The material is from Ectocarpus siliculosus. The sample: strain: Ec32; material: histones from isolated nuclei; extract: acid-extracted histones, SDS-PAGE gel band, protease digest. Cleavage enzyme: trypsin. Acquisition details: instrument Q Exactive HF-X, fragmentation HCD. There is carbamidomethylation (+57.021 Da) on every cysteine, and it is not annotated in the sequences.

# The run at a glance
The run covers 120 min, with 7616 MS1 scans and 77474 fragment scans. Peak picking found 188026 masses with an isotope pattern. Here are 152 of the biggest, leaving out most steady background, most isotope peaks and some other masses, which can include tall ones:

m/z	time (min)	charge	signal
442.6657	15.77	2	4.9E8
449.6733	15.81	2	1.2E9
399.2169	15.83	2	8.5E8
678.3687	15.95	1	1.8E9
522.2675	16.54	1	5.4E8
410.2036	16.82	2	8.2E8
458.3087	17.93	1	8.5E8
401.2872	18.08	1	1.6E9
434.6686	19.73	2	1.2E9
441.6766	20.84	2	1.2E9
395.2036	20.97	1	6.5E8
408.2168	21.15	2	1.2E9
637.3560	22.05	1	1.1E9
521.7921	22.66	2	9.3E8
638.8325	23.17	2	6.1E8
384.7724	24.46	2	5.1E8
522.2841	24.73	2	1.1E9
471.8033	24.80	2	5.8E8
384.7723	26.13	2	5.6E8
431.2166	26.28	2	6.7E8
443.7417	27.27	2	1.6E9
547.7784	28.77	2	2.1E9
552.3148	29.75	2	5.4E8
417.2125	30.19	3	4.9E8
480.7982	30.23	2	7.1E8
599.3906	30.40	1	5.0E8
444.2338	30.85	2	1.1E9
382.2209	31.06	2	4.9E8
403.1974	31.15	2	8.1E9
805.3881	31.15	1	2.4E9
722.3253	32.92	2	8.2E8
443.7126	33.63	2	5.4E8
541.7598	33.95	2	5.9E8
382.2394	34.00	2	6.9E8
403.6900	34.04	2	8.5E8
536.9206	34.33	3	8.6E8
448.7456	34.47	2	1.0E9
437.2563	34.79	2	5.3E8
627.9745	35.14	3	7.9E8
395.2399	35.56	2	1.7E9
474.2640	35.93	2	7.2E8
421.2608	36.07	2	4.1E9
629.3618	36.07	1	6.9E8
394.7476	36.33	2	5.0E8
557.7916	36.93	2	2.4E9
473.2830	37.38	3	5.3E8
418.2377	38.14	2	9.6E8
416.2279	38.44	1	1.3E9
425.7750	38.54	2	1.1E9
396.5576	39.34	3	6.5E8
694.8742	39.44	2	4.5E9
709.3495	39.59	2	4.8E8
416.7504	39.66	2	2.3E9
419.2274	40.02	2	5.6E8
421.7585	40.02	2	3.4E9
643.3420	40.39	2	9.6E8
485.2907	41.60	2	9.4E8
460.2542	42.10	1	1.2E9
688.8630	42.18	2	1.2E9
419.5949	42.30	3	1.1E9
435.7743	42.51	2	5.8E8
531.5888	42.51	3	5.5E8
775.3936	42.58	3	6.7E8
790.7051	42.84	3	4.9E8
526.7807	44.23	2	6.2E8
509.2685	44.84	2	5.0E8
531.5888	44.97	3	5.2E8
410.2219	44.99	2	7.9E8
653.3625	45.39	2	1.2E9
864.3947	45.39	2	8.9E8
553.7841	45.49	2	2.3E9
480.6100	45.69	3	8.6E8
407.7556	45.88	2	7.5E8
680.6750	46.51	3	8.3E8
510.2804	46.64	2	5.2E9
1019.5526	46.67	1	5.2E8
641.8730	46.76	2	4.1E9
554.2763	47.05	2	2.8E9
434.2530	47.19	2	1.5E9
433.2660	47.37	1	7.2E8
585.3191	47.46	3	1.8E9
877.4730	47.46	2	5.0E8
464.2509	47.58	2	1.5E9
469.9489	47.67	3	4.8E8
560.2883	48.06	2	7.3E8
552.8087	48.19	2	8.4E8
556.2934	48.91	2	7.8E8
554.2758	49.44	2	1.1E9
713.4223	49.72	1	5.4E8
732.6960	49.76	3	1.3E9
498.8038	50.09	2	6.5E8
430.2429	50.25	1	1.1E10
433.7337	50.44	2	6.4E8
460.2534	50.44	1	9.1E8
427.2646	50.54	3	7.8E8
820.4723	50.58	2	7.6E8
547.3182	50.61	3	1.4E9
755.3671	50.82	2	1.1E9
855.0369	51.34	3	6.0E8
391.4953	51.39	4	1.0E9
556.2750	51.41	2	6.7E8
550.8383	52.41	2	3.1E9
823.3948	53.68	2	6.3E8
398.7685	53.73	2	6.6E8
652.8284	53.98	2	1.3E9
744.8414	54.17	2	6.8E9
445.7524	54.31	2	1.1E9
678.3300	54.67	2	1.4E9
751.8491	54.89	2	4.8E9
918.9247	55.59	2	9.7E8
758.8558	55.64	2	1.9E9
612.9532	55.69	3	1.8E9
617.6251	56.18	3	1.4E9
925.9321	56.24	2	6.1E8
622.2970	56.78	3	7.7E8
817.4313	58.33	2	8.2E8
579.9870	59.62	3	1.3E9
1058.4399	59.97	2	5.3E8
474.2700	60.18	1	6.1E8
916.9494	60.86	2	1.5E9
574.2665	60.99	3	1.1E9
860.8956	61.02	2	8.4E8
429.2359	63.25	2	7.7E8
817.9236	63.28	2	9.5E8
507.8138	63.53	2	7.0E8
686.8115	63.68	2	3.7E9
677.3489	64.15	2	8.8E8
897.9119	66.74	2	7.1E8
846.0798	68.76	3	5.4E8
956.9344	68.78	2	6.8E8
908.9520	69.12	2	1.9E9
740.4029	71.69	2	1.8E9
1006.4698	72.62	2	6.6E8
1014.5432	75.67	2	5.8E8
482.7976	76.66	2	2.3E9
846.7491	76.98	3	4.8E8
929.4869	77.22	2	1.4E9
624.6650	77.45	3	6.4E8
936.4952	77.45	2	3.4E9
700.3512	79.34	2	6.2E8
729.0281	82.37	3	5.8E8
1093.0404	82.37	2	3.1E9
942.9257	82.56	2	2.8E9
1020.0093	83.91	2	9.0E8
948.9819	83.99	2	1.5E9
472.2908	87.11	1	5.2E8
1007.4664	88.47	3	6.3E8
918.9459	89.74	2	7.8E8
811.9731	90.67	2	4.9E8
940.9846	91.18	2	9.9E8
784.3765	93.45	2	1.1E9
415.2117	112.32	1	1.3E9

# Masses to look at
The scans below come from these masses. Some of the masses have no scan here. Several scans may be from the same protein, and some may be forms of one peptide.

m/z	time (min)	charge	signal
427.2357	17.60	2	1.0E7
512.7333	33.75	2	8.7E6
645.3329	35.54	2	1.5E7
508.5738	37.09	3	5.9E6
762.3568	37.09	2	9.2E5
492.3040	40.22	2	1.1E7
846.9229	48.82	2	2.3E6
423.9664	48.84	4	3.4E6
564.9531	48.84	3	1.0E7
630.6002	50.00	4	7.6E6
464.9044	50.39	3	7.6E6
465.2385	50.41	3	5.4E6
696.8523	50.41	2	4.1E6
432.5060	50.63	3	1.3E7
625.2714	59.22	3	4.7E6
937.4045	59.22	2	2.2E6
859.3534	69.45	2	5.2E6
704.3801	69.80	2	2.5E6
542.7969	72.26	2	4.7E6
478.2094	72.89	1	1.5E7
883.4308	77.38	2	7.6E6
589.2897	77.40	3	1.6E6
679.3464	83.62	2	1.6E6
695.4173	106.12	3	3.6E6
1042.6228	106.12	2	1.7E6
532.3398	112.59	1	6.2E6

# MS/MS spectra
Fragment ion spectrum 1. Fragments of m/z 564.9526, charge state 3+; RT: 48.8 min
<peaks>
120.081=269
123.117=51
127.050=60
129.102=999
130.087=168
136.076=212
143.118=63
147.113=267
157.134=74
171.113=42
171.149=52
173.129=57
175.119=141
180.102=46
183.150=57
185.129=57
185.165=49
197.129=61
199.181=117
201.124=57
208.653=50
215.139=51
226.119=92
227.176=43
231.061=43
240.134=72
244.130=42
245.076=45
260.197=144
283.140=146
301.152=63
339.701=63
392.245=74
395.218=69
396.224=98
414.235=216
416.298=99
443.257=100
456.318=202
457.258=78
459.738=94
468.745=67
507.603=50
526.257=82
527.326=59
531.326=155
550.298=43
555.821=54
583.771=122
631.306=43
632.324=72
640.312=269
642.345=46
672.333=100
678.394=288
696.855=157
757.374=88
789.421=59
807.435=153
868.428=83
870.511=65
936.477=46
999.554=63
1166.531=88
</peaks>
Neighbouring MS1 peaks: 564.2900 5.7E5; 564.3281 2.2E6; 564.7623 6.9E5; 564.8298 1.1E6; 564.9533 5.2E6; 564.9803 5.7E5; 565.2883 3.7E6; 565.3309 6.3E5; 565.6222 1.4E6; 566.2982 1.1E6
First choice: GDKIIDDEEFDRLK (high)
From: Uncharacterized protein (Esi_0163_0075, D7FM52)
Explained peaks: 129.102 is y1-H2O, 678.394 is y5, 120.081 is imm. F, 640.312 is y10^2, 147.113 is y1, 414.235 is b4, 130.087 is y1-NH3, 696.855 is y11^2, 531.326 is y4, 807.435 is y6, 283.140 is b3-H2O, 260.197 is y2, 583.771 is y9^2, 199.181 is II-CO internal, 416.298 is y3, 396.224 is b4-H2O, 459.738 is y7-H2O^2, 757.374 is b7, 1166.531 is y9, 526.257 is y8^2, 395.218 is y6-H2O^2, 468.745 is y7^2, 339.701 is y5^2, 301.152 is b3, 789.421 is y6-H2O, 208.653 is y3^2, 507.603 is y12^3, 642.345 is b6, 936.477 is y7, 245.076 is DE internal, 231.061 is DD internal, 227.176 is II internal, 631.306 is y10-H2O^2, 244.130 is DK internal
Probably co-isolated: KEEWVPVLK (2+), giving 456.318 is y4, 672.333 is b5, 870.511 is y7, 999.554 is y8

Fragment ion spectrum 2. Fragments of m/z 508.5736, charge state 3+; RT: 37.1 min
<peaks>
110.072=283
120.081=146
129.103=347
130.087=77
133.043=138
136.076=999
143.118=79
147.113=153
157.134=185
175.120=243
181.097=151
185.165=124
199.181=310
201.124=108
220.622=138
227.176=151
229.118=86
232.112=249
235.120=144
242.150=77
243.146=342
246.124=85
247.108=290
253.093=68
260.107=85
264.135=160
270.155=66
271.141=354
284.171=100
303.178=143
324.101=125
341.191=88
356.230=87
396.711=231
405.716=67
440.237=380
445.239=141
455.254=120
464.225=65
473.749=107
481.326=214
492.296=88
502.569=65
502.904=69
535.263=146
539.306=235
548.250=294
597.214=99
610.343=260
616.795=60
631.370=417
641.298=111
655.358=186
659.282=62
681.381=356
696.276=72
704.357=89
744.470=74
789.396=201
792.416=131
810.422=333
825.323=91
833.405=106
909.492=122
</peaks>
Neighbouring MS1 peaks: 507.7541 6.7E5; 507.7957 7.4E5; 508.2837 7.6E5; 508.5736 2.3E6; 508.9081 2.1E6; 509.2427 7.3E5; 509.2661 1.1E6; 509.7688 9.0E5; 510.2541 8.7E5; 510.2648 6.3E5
First choice: QYYCVEAAVHQR (high)
From: 40S ribosomal protein S26 (Esi_0072_0068, D8LSF3)
Explained peaks: 136.076 is imm. Y, 440.237 is y3, 681.381 is y6, 810.422 is y7, 110.072 is imm. H, 610.343 is y5, 232.112 is CV-CO internal, 175.120 is y1, 539.306 is y4, 396.711 is y7-H2O^2, 264.135 is a2, 535.263 is y9^2, 303.178 is y2, 133.043 is imm. C(cam), 220.622 is y3^2, 792.416 is y7-H2O, 324.101 is YC internal, 909.492 is y8, 455.254 is y8^2, 201.124 is VE-CO internal, 597.214 is b4-H2O, 825.323 is b6-H2O, 341.191 is y6^2, 229.118 is VE internal, 260.107 is CV internal, 242.150 is AAV internal, 696.276 is b5-H2O, 502.904 is parent-NH3^3, 405.716 is y7^2, 270.155 is y4^2, 502.569 is parent-H2O^3, 616.795 is y10^2

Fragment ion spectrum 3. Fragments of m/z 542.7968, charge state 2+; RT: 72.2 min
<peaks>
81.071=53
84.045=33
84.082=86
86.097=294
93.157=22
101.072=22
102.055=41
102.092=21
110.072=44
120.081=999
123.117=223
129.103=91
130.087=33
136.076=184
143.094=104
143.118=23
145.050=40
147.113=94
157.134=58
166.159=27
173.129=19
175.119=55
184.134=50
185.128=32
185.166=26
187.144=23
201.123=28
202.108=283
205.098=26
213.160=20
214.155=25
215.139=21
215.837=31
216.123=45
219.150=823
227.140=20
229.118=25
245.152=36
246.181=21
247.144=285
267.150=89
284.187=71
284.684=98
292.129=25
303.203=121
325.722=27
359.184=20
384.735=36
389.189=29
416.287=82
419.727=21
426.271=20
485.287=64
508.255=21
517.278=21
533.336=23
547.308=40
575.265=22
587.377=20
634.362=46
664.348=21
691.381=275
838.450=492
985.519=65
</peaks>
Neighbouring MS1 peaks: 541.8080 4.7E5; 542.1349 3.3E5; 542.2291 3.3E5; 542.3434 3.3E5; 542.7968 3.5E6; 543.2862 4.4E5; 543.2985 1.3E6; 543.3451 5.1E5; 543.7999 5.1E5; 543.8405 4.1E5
First choice: VFFGSMLGVK (high)
From: Uncharacterized protein (Esi_0163_0075, D7FM52)
Explained peaks: 120.081 is imm. F, 219.150 is a2, 838.450 is y8, 86.097 is imm. L/I, 247.144 is b2, 691.381 is y7, 303.203 is y3, 147.113 is y1, 129.103 is y1-H2O, 84.082 is imm. K-NH3, 416.287 is y4, 985.519 is y9, 634.362 is y6, 130.087 is y1-NH3, 205.098 is FG internal, 292.129 is FGS internal, 246.181 is y2, 419.727 is y8^2

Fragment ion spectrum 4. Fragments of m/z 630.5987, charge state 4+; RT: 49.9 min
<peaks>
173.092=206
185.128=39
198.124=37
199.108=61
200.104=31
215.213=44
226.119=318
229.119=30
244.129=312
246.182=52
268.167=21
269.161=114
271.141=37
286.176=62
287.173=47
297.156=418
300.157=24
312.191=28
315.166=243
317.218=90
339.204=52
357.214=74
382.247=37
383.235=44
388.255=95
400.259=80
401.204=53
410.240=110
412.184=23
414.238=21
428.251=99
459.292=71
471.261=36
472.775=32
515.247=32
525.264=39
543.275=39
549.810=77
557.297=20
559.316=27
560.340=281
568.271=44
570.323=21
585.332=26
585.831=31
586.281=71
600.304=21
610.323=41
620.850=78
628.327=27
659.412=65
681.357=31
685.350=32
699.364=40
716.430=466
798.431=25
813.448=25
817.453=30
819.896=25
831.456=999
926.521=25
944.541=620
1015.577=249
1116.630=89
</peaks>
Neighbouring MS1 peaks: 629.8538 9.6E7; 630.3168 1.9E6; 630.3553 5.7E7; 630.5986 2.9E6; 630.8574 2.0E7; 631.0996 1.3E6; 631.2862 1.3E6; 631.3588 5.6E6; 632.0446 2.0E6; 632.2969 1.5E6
First choice: unidentified
Several fragments fit a peptide of similar m/z: AATALDGVTAAAVK (2+), giving 244.129 is b3, 246.182 is y2, 315.166 is b4, 317.218 is y3, 388.255 is y4, 428.251 is b5, 459.292 is y5, 543.275 is b6, 560.340 is y6, 659.412 is y7, 699.364 is b8, 716.430 is y8, 831.456 is y9, 944.541 is y10, 1015.577 is y11, 1116.630 is y12

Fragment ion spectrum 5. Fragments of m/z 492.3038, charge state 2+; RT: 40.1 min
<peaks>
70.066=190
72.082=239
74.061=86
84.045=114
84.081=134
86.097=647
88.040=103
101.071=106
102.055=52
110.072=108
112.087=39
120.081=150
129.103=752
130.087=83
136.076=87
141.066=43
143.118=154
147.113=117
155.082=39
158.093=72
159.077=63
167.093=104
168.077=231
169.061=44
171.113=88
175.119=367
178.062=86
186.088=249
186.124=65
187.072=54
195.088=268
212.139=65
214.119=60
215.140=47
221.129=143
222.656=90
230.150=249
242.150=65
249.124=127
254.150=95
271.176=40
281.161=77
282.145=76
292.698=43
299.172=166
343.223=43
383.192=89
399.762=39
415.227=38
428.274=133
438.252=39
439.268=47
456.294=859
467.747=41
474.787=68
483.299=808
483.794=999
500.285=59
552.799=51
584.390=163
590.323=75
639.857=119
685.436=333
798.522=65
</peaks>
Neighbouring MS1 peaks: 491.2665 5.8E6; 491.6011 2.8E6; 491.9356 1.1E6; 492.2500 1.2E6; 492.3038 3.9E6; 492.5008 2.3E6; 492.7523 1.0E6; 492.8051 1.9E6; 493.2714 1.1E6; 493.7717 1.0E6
First choice: none found

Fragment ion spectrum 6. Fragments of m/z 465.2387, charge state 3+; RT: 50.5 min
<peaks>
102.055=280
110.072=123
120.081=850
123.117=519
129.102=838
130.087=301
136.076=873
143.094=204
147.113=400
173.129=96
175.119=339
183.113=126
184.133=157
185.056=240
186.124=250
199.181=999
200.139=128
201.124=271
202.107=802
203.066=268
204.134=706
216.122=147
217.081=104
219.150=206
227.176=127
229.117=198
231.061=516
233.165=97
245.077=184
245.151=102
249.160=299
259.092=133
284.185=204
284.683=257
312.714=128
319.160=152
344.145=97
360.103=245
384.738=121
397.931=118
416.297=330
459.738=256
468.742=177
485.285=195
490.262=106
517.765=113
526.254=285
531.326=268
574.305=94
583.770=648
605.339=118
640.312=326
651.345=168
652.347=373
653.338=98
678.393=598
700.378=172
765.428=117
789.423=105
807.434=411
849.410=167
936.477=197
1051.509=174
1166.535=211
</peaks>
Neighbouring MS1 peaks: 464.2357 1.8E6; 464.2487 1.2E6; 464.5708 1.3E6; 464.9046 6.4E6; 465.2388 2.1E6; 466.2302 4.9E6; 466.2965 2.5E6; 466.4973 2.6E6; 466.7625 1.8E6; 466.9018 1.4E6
First choice: IIDDEEFDRLK at M+1 (high)
From: Uncharacterized protein (Esi_0163_0075, D7FM52)
Explained peaks: 199.181 is a2, 120.081 is imm. F, 129.102 is y1-H2O, 583.770 is y9^2, 678.393 is y5, 807.434 is y6, 147.113 is y1, 416.297 is y3, 640.312 is y10^2, 130.087 is y1-NH3, 526.254 is y8^2, 102.055 is imm. E, 531.326 is y4, 459.738 is y7-H2O^2, 360.103 is DDE internal, 1166.535 is y9, 936.477 is y7, 468.742 is y7^2, 1051.509 is y8, 200.139 is y3-NH3^2, 227.176 is b2, 789.423 is y6-H2O, 344.145 is IDD internal

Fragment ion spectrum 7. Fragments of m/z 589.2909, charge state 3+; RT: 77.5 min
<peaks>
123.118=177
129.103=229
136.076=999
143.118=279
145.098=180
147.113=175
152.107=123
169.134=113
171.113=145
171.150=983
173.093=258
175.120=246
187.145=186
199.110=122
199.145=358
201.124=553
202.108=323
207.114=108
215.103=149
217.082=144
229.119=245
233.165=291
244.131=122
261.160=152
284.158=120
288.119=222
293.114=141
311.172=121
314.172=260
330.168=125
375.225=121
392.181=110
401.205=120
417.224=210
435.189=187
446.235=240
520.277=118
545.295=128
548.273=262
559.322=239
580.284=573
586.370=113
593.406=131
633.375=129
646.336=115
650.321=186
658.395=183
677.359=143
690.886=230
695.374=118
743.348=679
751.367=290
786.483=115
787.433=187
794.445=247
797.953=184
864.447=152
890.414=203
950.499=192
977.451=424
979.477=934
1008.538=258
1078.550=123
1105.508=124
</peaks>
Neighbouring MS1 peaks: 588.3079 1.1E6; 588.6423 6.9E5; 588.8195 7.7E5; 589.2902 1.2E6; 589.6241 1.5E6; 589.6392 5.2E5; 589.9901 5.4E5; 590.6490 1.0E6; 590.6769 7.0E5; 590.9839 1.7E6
First choice: IFTDAIQSFYYNQR (high)
From: Uncharacterized protein (Esi_0163_0075, D7FM52)
Explained peaks: 136.076 is imm. Y, 743.348 is y5, 580.284 is y4, 977.451 is y7, 233.165 is a2, 548.273 is b5, 175.120 is y1, 288.119 is TDA internal, 417.224 is y3, 890.414 is y6, 435.189 is FTDA internal, 261.160 is b2, 1105.508 is y8, 401.205 is TDAI internal, 520.277 is a5

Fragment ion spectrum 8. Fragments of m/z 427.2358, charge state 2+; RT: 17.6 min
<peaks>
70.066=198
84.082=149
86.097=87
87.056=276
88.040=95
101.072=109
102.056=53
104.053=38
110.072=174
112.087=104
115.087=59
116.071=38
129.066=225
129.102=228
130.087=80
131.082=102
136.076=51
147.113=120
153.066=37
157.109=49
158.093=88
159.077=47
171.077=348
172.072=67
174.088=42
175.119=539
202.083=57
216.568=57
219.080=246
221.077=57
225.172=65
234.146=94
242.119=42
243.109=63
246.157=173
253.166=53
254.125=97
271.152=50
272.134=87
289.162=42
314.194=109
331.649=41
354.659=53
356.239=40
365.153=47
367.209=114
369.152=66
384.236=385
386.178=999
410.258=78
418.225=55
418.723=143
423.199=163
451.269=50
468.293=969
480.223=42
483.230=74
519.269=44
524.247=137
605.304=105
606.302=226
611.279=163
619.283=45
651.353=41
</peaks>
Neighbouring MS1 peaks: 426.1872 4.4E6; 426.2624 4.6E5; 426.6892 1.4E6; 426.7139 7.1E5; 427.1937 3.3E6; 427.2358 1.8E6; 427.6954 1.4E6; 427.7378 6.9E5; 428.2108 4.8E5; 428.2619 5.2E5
First choice: NRDPPVR (medium)
From: 40S ribosomal protein S26 (Esi_0072_0068, D8LSF3), if the peptide is right
Explained peaks: 386.178 is b3, 468.293 is y4, 175.119 is y1, 87.056 is a1, 70.066 is imm. P, 418.723 is parent-NH3^2, 112.087 is imm. R-NH3, 254.125 is b2-NH3, 88.040 is imm. D, 158.093 is y1-NH3, 272.134 is RD internal, 483.230 is b4, 369.152 is b3-NH3, 271.152 is b2, 451.269 is y4-NH3, 157.109 is y1-H2O, 242.119 is b4^2

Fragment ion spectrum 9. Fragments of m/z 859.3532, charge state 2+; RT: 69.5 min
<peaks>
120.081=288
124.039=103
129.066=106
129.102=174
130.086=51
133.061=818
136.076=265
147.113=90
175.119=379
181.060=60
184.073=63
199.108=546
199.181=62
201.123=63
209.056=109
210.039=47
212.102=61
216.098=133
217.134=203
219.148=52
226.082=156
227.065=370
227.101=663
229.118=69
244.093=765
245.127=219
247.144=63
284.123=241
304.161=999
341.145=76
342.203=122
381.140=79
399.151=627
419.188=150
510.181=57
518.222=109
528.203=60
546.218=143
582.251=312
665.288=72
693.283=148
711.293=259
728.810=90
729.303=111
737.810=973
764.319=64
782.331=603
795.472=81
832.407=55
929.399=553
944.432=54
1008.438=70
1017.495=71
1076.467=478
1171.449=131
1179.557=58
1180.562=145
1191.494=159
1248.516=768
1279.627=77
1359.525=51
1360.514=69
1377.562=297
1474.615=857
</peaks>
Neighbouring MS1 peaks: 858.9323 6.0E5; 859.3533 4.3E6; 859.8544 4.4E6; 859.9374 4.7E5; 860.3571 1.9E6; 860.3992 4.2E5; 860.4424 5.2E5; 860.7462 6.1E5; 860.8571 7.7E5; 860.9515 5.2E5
First choice: DQPEGDFFAEYDER (high)
From: PSII 6.1 kDa protein (Esi_0048_0125, D7G2S2)
Explained peaks: 304.161 is y2, 737.810 is y12^2, 1474.615 is y12, 1248.516 is y10, 244.093 is b2, 227.101 is PE internal, 399.151 is PEGD internal, 782.331 is y6, 929.399 is y7, 199.108 is PE-CO internal, 1076.467 is y8, 175.119 is y1, 227.065 is b2-NH3, 582.251 is y4, 1377.562 is y11, 120.081 is imm. F, 136.076 is imm. Y, 711.293 is y5, 284.123 is PEG internal, 1191.494 is y9, 226.082 is b2-H2O, 419.188 is y3, 693.283 is y5-H2O, 546.218 is PEGDF internal, 216.098 is a2, 729.303 is y12-NH3^2, 728.810 is y12-H2O^2, 341.145 is b3, 764.319 is y6-H2O, 510.181 is b5-NH3

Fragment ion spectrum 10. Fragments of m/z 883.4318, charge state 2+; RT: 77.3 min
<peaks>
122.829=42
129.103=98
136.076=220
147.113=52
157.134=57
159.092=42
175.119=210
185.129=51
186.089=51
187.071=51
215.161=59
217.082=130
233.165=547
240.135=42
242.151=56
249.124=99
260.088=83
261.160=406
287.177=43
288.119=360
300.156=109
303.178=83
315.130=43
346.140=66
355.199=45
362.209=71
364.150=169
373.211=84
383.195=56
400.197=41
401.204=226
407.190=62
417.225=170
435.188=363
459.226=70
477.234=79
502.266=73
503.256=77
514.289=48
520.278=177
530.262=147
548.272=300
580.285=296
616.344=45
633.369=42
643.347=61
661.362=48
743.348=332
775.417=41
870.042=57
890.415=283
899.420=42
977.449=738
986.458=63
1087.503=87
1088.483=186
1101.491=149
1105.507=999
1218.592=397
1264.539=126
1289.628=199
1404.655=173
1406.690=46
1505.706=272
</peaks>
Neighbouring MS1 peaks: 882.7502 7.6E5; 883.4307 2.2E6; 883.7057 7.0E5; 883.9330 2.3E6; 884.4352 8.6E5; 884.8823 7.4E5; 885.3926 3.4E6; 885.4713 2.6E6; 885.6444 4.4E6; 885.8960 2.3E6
Same neutral mass as scan 7, in a different charge state and at about the same time. The peaks in common include scan 7's b5, y1, y3, y4, y5, y6, y7 and y8.
First choice: IFTDAIQSFYYNQR (high)
From: Uncharacterized protein (Esi_0163_0075, D7FM52)
Explained peaks: 1105.507 is y8, 977.449 is y7, 233.165 is a2, 261.160 is b2, 1218.592 is y9, 435.188 is FTDA internal, 288.119 is TDA internal, 743.348 is y5, 548.272 is b5, 580.285 is y4, 890.415 is y6, 1505.706 is y12, 401.204 is TDAI internal, 136.076 is imm. Y, 175.119 is y1, 1289.628 is y10, 1088.483 is y8-NH3, 520.278 is a5, 1404.655 is y11, 417.225 is y3, 364.150 is FTD internal, 530.262 is b5-H2O, 217.082 is TD internal, 300.156 is DAI internal, 249.124 is FT internal, 1087.503 is y8-H2O, 303.178 is y2, 477.234 is b4, 362.209 is b3, 459.226 is b4-H2O, 346.140 is FTD-H2O internal, 643.347 is b6-H2O, 157.134 is AI-CO internal, 242.151 is IQ internal, 187.071 is DA internal, 185.129 is AI internal, 661.362 is b6, 400.197 is y3-NH3

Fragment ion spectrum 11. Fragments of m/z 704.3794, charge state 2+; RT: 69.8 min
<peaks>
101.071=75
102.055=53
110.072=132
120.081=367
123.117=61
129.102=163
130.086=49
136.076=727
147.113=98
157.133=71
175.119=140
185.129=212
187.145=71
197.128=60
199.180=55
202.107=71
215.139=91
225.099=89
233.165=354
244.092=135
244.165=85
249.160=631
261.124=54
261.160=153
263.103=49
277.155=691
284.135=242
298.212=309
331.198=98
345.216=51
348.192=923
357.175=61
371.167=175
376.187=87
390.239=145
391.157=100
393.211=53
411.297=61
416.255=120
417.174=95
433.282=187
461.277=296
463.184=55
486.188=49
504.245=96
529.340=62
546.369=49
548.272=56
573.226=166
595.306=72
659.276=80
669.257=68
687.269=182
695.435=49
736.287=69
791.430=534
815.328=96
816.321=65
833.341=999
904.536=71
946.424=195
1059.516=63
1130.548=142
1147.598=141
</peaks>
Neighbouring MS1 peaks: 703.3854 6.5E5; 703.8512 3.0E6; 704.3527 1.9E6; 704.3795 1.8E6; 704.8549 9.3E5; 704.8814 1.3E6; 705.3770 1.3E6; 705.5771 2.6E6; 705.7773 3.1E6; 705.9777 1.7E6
First choice: LFDQLPVTYSPK (high)
From: 4a-hydroxytetrahydrobiopterin dehydratase (Esi_0087_0036, D7G856)
Explained peaks: 348.192 is a3, 136.076 is imm. Y, 791.430 is y7, 120.081 is imm. F, 233.165 is a2, 129.102 is y1-H2O, 261.160 is b2, 1147.598 is y10, 331.198 is y3, 147.113 is y1, 504.245 is b4, 376.187 is b3, 244.165 is y2, 101.071 is imm. Q, 595.306 is y5, 357.175 is DQL internal, 548.272 is PVTYS internal, 130.086 is y1-NH3

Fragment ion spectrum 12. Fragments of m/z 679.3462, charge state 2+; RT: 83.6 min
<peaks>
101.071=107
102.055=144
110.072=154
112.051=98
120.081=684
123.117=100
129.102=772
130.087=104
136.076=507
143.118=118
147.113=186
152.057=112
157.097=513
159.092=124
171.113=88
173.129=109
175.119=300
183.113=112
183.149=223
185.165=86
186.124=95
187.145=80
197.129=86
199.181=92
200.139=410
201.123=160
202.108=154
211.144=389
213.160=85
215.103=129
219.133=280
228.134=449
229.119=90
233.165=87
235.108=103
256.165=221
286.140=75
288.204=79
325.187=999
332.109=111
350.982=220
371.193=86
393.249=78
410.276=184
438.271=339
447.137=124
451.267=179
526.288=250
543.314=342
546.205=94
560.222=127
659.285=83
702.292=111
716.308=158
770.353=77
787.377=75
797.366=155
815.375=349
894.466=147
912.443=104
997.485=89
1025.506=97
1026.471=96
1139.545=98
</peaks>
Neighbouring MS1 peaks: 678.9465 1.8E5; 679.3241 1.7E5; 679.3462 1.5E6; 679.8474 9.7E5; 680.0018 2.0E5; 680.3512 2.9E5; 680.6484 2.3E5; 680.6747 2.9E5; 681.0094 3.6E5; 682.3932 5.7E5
First choice: no reliable match

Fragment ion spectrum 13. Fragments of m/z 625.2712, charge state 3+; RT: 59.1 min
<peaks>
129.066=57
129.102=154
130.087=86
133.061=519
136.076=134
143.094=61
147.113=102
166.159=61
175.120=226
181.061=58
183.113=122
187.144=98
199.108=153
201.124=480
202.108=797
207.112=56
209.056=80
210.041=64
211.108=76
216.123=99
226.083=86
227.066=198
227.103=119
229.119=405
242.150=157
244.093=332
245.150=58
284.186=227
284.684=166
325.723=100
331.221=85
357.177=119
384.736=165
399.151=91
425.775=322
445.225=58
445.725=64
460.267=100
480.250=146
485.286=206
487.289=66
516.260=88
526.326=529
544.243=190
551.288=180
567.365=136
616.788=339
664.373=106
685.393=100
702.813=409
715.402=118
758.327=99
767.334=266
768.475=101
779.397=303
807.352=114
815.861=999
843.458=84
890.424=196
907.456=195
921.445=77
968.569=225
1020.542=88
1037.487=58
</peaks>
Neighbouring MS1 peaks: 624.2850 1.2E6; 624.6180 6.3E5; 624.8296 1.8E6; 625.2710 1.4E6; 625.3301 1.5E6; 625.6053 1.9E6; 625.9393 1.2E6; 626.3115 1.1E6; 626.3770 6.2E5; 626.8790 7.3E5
Compared with scan 9, this peptide measures about 156.10 Da heavier. Shared peaks include scan 9's b2 and y1. Moved by the same mass, divided by the ion's charge: that scan's y2 to 460.267 (y3 here), y12^2 to 815.861 (y13^2 here).
First choice: DQPEGDFFAEYDERR (high)
From: PSII 6.1 kDa protein (Esi_0048_0125, D7G2S2)
Explained peaks: 815.861 is y13^2, 702.813 is y11^2, 616.788 is y9^2, 244.093 is b2, 767.334 is y12^2, 175.120 is y1, 227.066 is b2-NH3, 544.243 is y13^3, 136.076 is imm. Y, 807.352 is y13-NH3^2, 460.267 is y3, 758.327 is y12-H2O^2, 399.151 is PEGD internal, 226.083 is b2-H2O, 331.221 is y2
Probably co-isolated: EVIQDLASM(ox)VK (2+), giving 147.113 is y1, 229.119 is b2, 480.250 is y4, 551.288 is y5, 664.373 is y6, 779.397 is y7, 907.456 is y8, 1020.542 is y9

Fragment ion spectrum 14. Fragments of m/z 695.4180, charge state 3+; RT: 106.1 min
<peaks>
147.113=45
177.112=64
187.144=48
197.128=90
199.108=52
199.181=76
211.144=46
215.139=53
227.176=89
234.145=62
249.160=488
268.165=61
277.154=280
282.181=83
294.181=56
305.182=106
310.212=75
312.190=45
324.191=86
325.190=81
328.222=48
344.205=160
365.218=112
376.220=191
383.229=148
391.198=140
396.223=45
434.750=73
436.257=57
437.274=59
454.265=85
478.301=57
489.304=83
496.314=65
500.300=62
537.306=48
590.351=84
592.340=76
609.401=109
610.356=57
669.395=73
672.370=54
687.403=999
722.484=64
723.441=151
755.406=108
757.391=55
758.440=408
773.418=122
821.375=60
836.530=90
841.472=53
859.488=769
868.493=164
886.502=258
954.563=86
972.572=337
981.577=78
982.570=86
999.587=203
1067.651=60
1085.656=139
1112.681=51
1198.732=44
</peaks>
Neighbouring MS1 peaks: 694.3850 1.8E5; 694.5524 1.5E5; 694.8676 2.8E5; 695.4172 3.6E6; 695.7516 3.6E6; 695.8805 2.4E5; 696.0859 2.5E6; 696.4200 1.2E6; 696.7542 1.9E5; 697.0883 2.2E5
First choice: YLNPLATLLLLTAPTIAASK (high)
From: Uncharacterized protein (Esi_0163_0075, D7FM52)
Explained peaks: 687.403 is y7, 859.488 is y9, 249.160 is a2, 758.440 is y8, 972.572 is y10, 277.154 is b2, 886.502 is b8, 999.587 is b9, 376.220 is y4, 868.493 is b8-H2O, 344.205 is y7^2, 383.229 is PLAT internal, 391.198 is b3, 1085.656 is y11, 773.418 is b7, 609.401 is PLATLL internal, 755.406 is b7-H2O, 305.182 is y3, 197.128 is TL-H2O internal, 227.176 is LL internal, 954.563 is y10-H2O, 454.265 is PTIAA internal, 590.351 is y6, 282.181 is PLA internal, 489.304 is y5, 325.190 is LNP internal, 981.577 is b9-H2O, 199.181 is LL-CO internal, 310.212 is TLL-H2O internal, 669.395 is y7-H2O, 496.314 is PLATL internal, 234.145 is y2, 1067.651 is y11-H2O, 294.181 is PTI-H2O internal, 672.370 is b6, 841.472 is y9-H2O, 215.139 is TL internal, 199.108 is PT internal, 1112.681 is b10, 187.144 is TL-CO internal, 328.222 is TLL internal, 211.144 is PL internal, 147.113 is y1, 312.190 is PTI internal, 396.223 is NPLA internal, 1198.732 is y12

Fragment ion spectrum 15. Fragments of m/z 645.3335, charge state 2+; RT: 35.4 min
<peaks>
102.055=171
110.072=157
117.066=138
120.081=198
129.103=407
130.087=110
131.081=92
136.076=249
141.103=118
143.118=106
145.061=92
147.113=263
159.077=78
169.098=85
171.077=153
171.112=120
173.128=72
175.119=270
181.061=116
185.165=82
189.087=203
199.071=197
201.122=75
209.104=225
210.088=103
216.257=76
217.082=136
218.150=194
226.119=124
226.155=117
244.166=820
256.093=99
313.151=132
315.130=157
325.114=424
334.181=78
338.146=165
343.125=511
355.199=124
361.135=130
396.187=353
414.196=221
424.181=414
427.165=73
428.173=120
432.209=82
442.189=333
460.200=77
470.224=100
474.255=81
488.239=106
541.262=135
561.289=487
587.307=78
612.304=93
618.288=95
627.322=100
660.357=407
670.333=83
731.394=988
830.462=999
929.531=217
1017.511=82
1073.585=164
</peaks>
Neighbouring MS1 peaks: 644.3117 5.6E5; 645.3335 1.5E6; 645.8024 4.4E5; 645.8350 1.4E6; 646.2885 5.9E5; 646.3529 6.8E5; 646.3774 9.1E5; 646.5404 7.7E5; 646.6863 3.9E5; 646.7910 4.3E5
First choice: ESGSVVAVSTEPK (high)
From: Uncharacterized protein (Esi_0163_0075, D7FM52)
Explained peaks: 830.462 is y8, 731.394 is y7, 244.166 is y2, 343.125 is b4-H2O, 561.289 is y5, 129.103 is y1-H2O, 660.357 is y6, 442.189 is b5-H2O, 147.113 is y1, 929.531 is y9, 189.087 is a2, 199.071 is b2-H2O, 102.055 is a1, 1073.585 is y11, 117.066 is SG-CO internal, 217.082 is b2, 541.262 is b6-H2O, 361.135 is b4, 355.199 is y3-H2O, 171.112 is VA internal, 226.155 is y2-H2O, 130.087 is y1-NH3, 143.118 is VA-CO internal, 256.093 is b3-H2O, 612.304 is b7-H2O, 145.061 is SG internal, 432.209 is a5, 474.255 is y4, 460.200 is b5

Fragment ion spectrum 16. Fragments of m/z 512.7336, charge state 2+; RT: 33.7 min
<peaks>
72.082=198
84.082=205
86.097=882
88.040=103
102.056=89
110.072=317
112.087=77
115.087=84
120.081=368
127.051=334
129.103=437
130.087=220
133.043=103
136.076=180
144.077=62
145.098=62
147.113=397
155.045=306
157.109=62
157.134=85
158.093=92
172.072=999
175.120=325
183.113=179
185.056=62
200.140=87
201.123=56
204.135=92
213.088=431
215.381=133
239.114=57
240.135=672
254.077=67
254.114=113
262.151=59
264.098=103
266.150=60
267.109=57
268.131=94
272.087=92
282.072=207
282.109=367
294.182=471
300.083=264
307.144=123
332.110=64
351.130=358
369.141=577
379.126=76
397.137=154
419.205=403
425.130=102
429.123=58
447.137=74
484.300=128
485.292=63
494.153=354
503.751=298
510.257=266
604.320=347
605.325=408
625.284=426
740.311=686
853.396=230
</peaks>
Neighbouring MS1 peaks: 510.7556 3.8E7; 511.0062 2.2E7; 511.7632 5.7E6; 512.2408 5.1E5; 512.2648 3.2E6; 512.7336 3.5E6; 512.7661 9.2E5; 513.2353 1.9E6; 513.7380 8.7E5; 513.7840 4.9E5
First choice: GNIDDSEFK (high)
From: Uncharacterized protein (Esi_0163_0075, D7FM52)
Explained peaks: 172.072 is b2, 86.097 is imm. L/I, 740.311 is y6, 294.182 is y2, 129.103 is y1-H2O, 625.284 is y5, 147.113 is y1, 120.081 is imm. F, 155.045 is b2-NH3, 510.257 is y4, 853.396 is y7, 130.087 is y1-NH3, 84.082 is imm. K-NH3, 88.040 is imm. D, 268.131 is b3-NH3, 102.056 is imm. E, 447.137 is DDSE internal, 332.110 is DSE internal, 144.077 is a2

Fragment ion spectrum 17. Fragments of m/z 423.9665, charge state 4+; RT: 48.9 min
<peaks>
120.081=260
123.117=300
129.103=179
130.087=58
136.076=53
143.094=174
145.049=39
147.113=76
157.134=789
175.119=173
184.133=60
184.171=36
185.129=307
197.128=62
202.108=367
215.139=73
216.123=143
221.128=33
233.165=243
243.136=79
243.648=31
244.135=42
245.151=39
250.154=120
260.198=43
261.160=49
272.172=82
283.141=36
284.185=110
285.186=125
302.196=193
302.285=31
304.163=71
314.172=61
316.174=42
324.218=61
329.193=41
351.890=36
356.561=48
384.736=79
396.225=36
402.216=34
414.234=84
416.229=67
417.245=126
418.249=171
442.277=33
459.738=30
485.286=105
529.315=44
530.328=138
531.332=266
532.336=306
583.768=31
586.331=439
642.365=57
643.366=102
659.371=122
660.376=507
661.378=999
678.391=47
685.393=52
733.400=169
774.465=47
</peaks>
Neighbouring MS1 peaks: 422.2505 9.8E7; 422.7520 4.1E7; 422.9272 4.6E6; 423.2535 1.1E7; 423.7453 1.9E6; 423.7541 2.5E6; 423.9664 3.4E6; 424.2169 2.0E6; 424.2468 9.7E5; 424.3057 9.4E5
The same neutral mass as scan 1, at another charge and at about the same time. Shared peaks include scan 1's b4, y1, y2, y5 and y9^2.
First choice: GDKIIDDEEFDRLK (fairly high)
From: Uncharacterized protein (Esi_0163_0075, D7FM52)
Explained peaks: 660.376 is y5-H2O, 120.081 is imm. F, 129.103 is y1-H2O, 414.234 is b4, 147.113 is y1, 130.087 is y1-NH3, 678.391 is y5, 260.198 is y2, 396.225 is b4-H2O, 283.141 is b3-H2O, 583.768 is y9^2, 459.738 is y7-H2O^2

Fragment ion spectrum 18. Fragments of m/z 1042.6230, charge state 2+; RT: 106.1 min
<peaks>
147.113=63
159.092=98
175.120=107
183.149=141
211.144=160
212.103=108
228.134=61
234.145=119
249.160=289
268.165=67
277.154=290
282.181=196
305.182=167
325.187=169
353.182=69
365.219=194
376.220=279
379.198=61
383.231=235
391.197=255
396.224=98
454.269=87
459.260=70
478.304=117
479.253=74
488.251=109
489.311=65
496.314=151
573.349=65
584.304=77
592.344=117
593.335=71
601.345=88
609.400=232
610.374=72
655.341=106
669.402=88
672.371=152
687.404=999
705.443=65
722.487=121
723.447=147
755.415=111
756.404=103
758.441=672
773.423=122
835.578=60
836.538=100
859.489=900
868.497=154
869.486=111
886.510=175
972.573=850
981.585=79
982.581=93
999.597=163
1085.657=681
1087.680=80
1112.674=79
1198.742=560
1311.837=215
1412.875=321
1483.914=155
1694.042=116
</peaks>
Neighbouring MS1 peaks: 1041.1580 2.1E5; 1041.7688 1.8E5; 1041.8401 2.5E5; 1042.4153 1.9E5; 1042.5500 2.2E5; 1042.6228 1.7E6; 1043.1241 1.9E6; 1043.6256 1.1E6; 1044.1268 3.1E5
Same neutral mass as scan 14, in a different charge state and at about the same time. Recurring here: scan 14's y3, y4, y7, y8, y9, y10, y11 and y12.
First choice: YLNPLATLLLLTAPTIAASK (high)
From: Uncharacterized protein (Esi_0163_0075, D7FM52)
Explained peaks: 687.404 is y7, 859.489 is y9, 972.573 is y10, 1085.657 is y11, 758.441 is y8, 1198.742 is y12, 1412.875 is y14, 277.154 is b2, 249.160 is a2, 376.220 is y4, 391.197 is b3, 383.231 is PLAT internal, 609.400 is PLATLL internal, 1311.837 is y13, 282.181 is PLA internal, 886.510 is b8, 325.187 is LNP internal, 305.182 is y3, 999.597 is b9, 211.144 is PL internal, 1483.914 is y15, 868.497 is b8-H2O, 672.371 is b6, 496.314 is PLATL internal, 183.149 is PL-CO internal, 773.423 is b7, 234.145 is y2, 1694.042 is y17, 755.415 is b7-H2O, 869.486 is b8-NH3, 488.251 is b4, 212.103 is NP internal, 655.341 is b6-NH3, 396.224 is NPLA internal, 982.581 is b9-H2O iso1, 669.402 is y7-H2O, 454.269 is PTIAA internal, 981.585 is b9-H2O, 1112.674 is b10, 584.304 is b5-NH3, 147.113 is y1, 228.134 is LN internal

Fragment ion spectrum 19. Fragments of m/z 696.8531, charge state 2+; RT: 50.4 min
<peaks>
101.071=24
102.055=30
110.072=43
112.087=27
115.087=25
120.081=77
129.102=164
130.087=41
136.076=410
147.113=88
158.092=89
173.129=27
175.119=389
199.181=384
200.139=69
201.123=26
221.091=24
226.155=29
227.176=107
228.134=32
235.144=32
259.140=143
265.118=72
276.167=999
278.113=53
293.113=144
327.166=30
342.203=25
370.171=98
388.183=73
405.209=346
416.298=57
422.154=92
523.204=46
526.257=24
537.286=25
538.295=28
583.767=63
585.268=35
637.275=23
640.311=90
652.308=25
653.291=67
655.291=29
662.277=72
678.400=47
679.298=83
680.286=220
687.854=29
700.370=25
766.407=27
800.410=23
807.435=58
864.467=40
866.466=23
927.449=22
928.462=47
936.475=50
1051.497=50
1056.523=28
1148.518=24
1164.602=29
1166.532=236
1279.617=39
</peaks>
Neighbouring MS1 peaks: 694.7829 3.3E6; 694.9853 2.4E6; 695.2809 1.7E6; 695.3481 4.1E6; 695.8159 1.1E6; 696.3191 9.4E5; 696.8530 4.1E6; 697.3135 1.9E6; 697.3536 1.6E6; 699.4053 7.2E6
Against scan 1, this peptide measures about 300.14 Da lighter. The peaks in common include scan 1's y3, y5, y6, y7, y8^2, y9, y9^2 and y10^2. Shifted by that mass: scan 1's b6 to 342.203 (b3 here).
First choice: IIDDEEFDRLK (high)
From: Uncharacterized protein (Esi_0163_0075, D7FM52)
Explained peaks: 199.181 is a2, 1166.532 is y9, 129.102 is y1-H2O, 227.176 is b2, 640.311 is y10^2, 147.113 is y1, 120.081 is imm. F, 583.767 is y9^2, 807.435 is y6, 416.298 is y3, 936.475 is y7, 1051.497 is y8, 678.400 is y5, 130.087 is y1-NH3, 1279.617 is y10, 102.055 is imm. E, 687.854 is parent-H2O^2, 112.087 is imm. R-NH3, 342.203 is b3, 526.257 is y8^2, 1148.518 is y9-H2O

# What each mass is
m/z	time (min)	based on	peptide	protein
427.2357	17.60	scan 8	NRDPPVR (uncertain)	40S ribosomal protein S26 (D8LSF3), if the peptide is right
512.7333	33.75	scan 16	GNIDDSEFK	Uncharacterized protein (D7FM52)
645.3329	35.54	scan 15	ESGSVVAVSTEPK	Uncharacterized protein (D7FM52)
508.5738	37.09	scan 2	QYYCVEAAVHQR	40S ribosomal protein S26 (D8LSF3)
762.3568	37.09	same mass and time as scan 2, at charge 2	QYYCVEAAVHQR	40S ribosomal protein S26 (D8LSF3)
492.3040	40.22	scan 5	unknown	-
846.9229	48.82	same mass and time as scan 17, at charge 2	GDKIIDDEEFDRLK	Uncharacterized protein (D7FM52)
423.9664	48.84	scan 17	GDKIIDDEEFDRLK	Uncharacterized protein (D7FM52)
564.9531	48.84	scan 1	GDKIIDDEEFDRLK	Uncharacterized protein (D7FM52)
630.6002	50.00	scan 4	unknown	-
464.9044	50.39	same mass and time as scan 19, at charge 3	IIDDEEFDRLK	Uncharacterized protein (D7FM52)
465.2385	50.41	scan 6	IIDDEEFDRLK at M+1	Uncharacterized protein (D7FM52)
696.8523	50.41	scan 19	IIDDEEFDRLK	Uncharacterized protein (D7FM52)
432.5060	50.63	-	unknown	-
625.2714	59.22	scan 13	DQPEGDFFAEYDERR	PSII 6.1 kDa protein (D7G2S2)
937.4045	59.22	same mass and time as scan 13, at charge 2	DQPEGDFFAEYDERR	PSII 6.1 kDa protein (D7G2S2)
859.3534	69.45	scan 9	DQPEGDFFAEYDER	PSII 6.1 kDa protein (D7G2S2)
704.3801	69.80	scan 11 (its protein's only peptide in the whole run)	LFDQLPVTYSPK	4a-hydroxytetrahydrobiopterin dehydratase (D7G856) (rests on one peptide)
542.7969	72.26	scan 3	VFFGSMLGVK	Uncharacterized protein (D7FM52)
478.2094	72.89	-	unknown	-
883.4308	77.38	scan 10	IFTDAIQSFYYNQR	Uncharacterized protein (D7FM52)
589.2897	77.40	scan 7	IFTDAIQSFYYNQR	Uncharacterized protein (D7FM52)
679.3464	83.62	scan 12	unknown	-
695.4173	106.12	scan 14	YLNPLATLLLLTAPTIAASK	Uncharacterized protein (D7FM52)
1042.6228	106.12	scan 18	YLNPLATLLLLTAPTIAASK	Uncharacterized protein (D7FM52)
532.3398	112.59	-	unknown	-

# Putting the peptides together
- Scans 1, 3, 6, 7, 10, 14, 15, 16, 17, 18 and 19: 7 peptides of Uncharacterized protein (Esi_0163_0075, D7FM52). These scans cover residues 127-140, 182-195, 200-212, 259-278 and 306-324 of its 347 residues.
- Scans 9 and 13: 2 peptides of PSII 6.1 kDa protein (Esi_0048_0125, D7G2S2). These scans cover residues 101-115 of its 115 residues.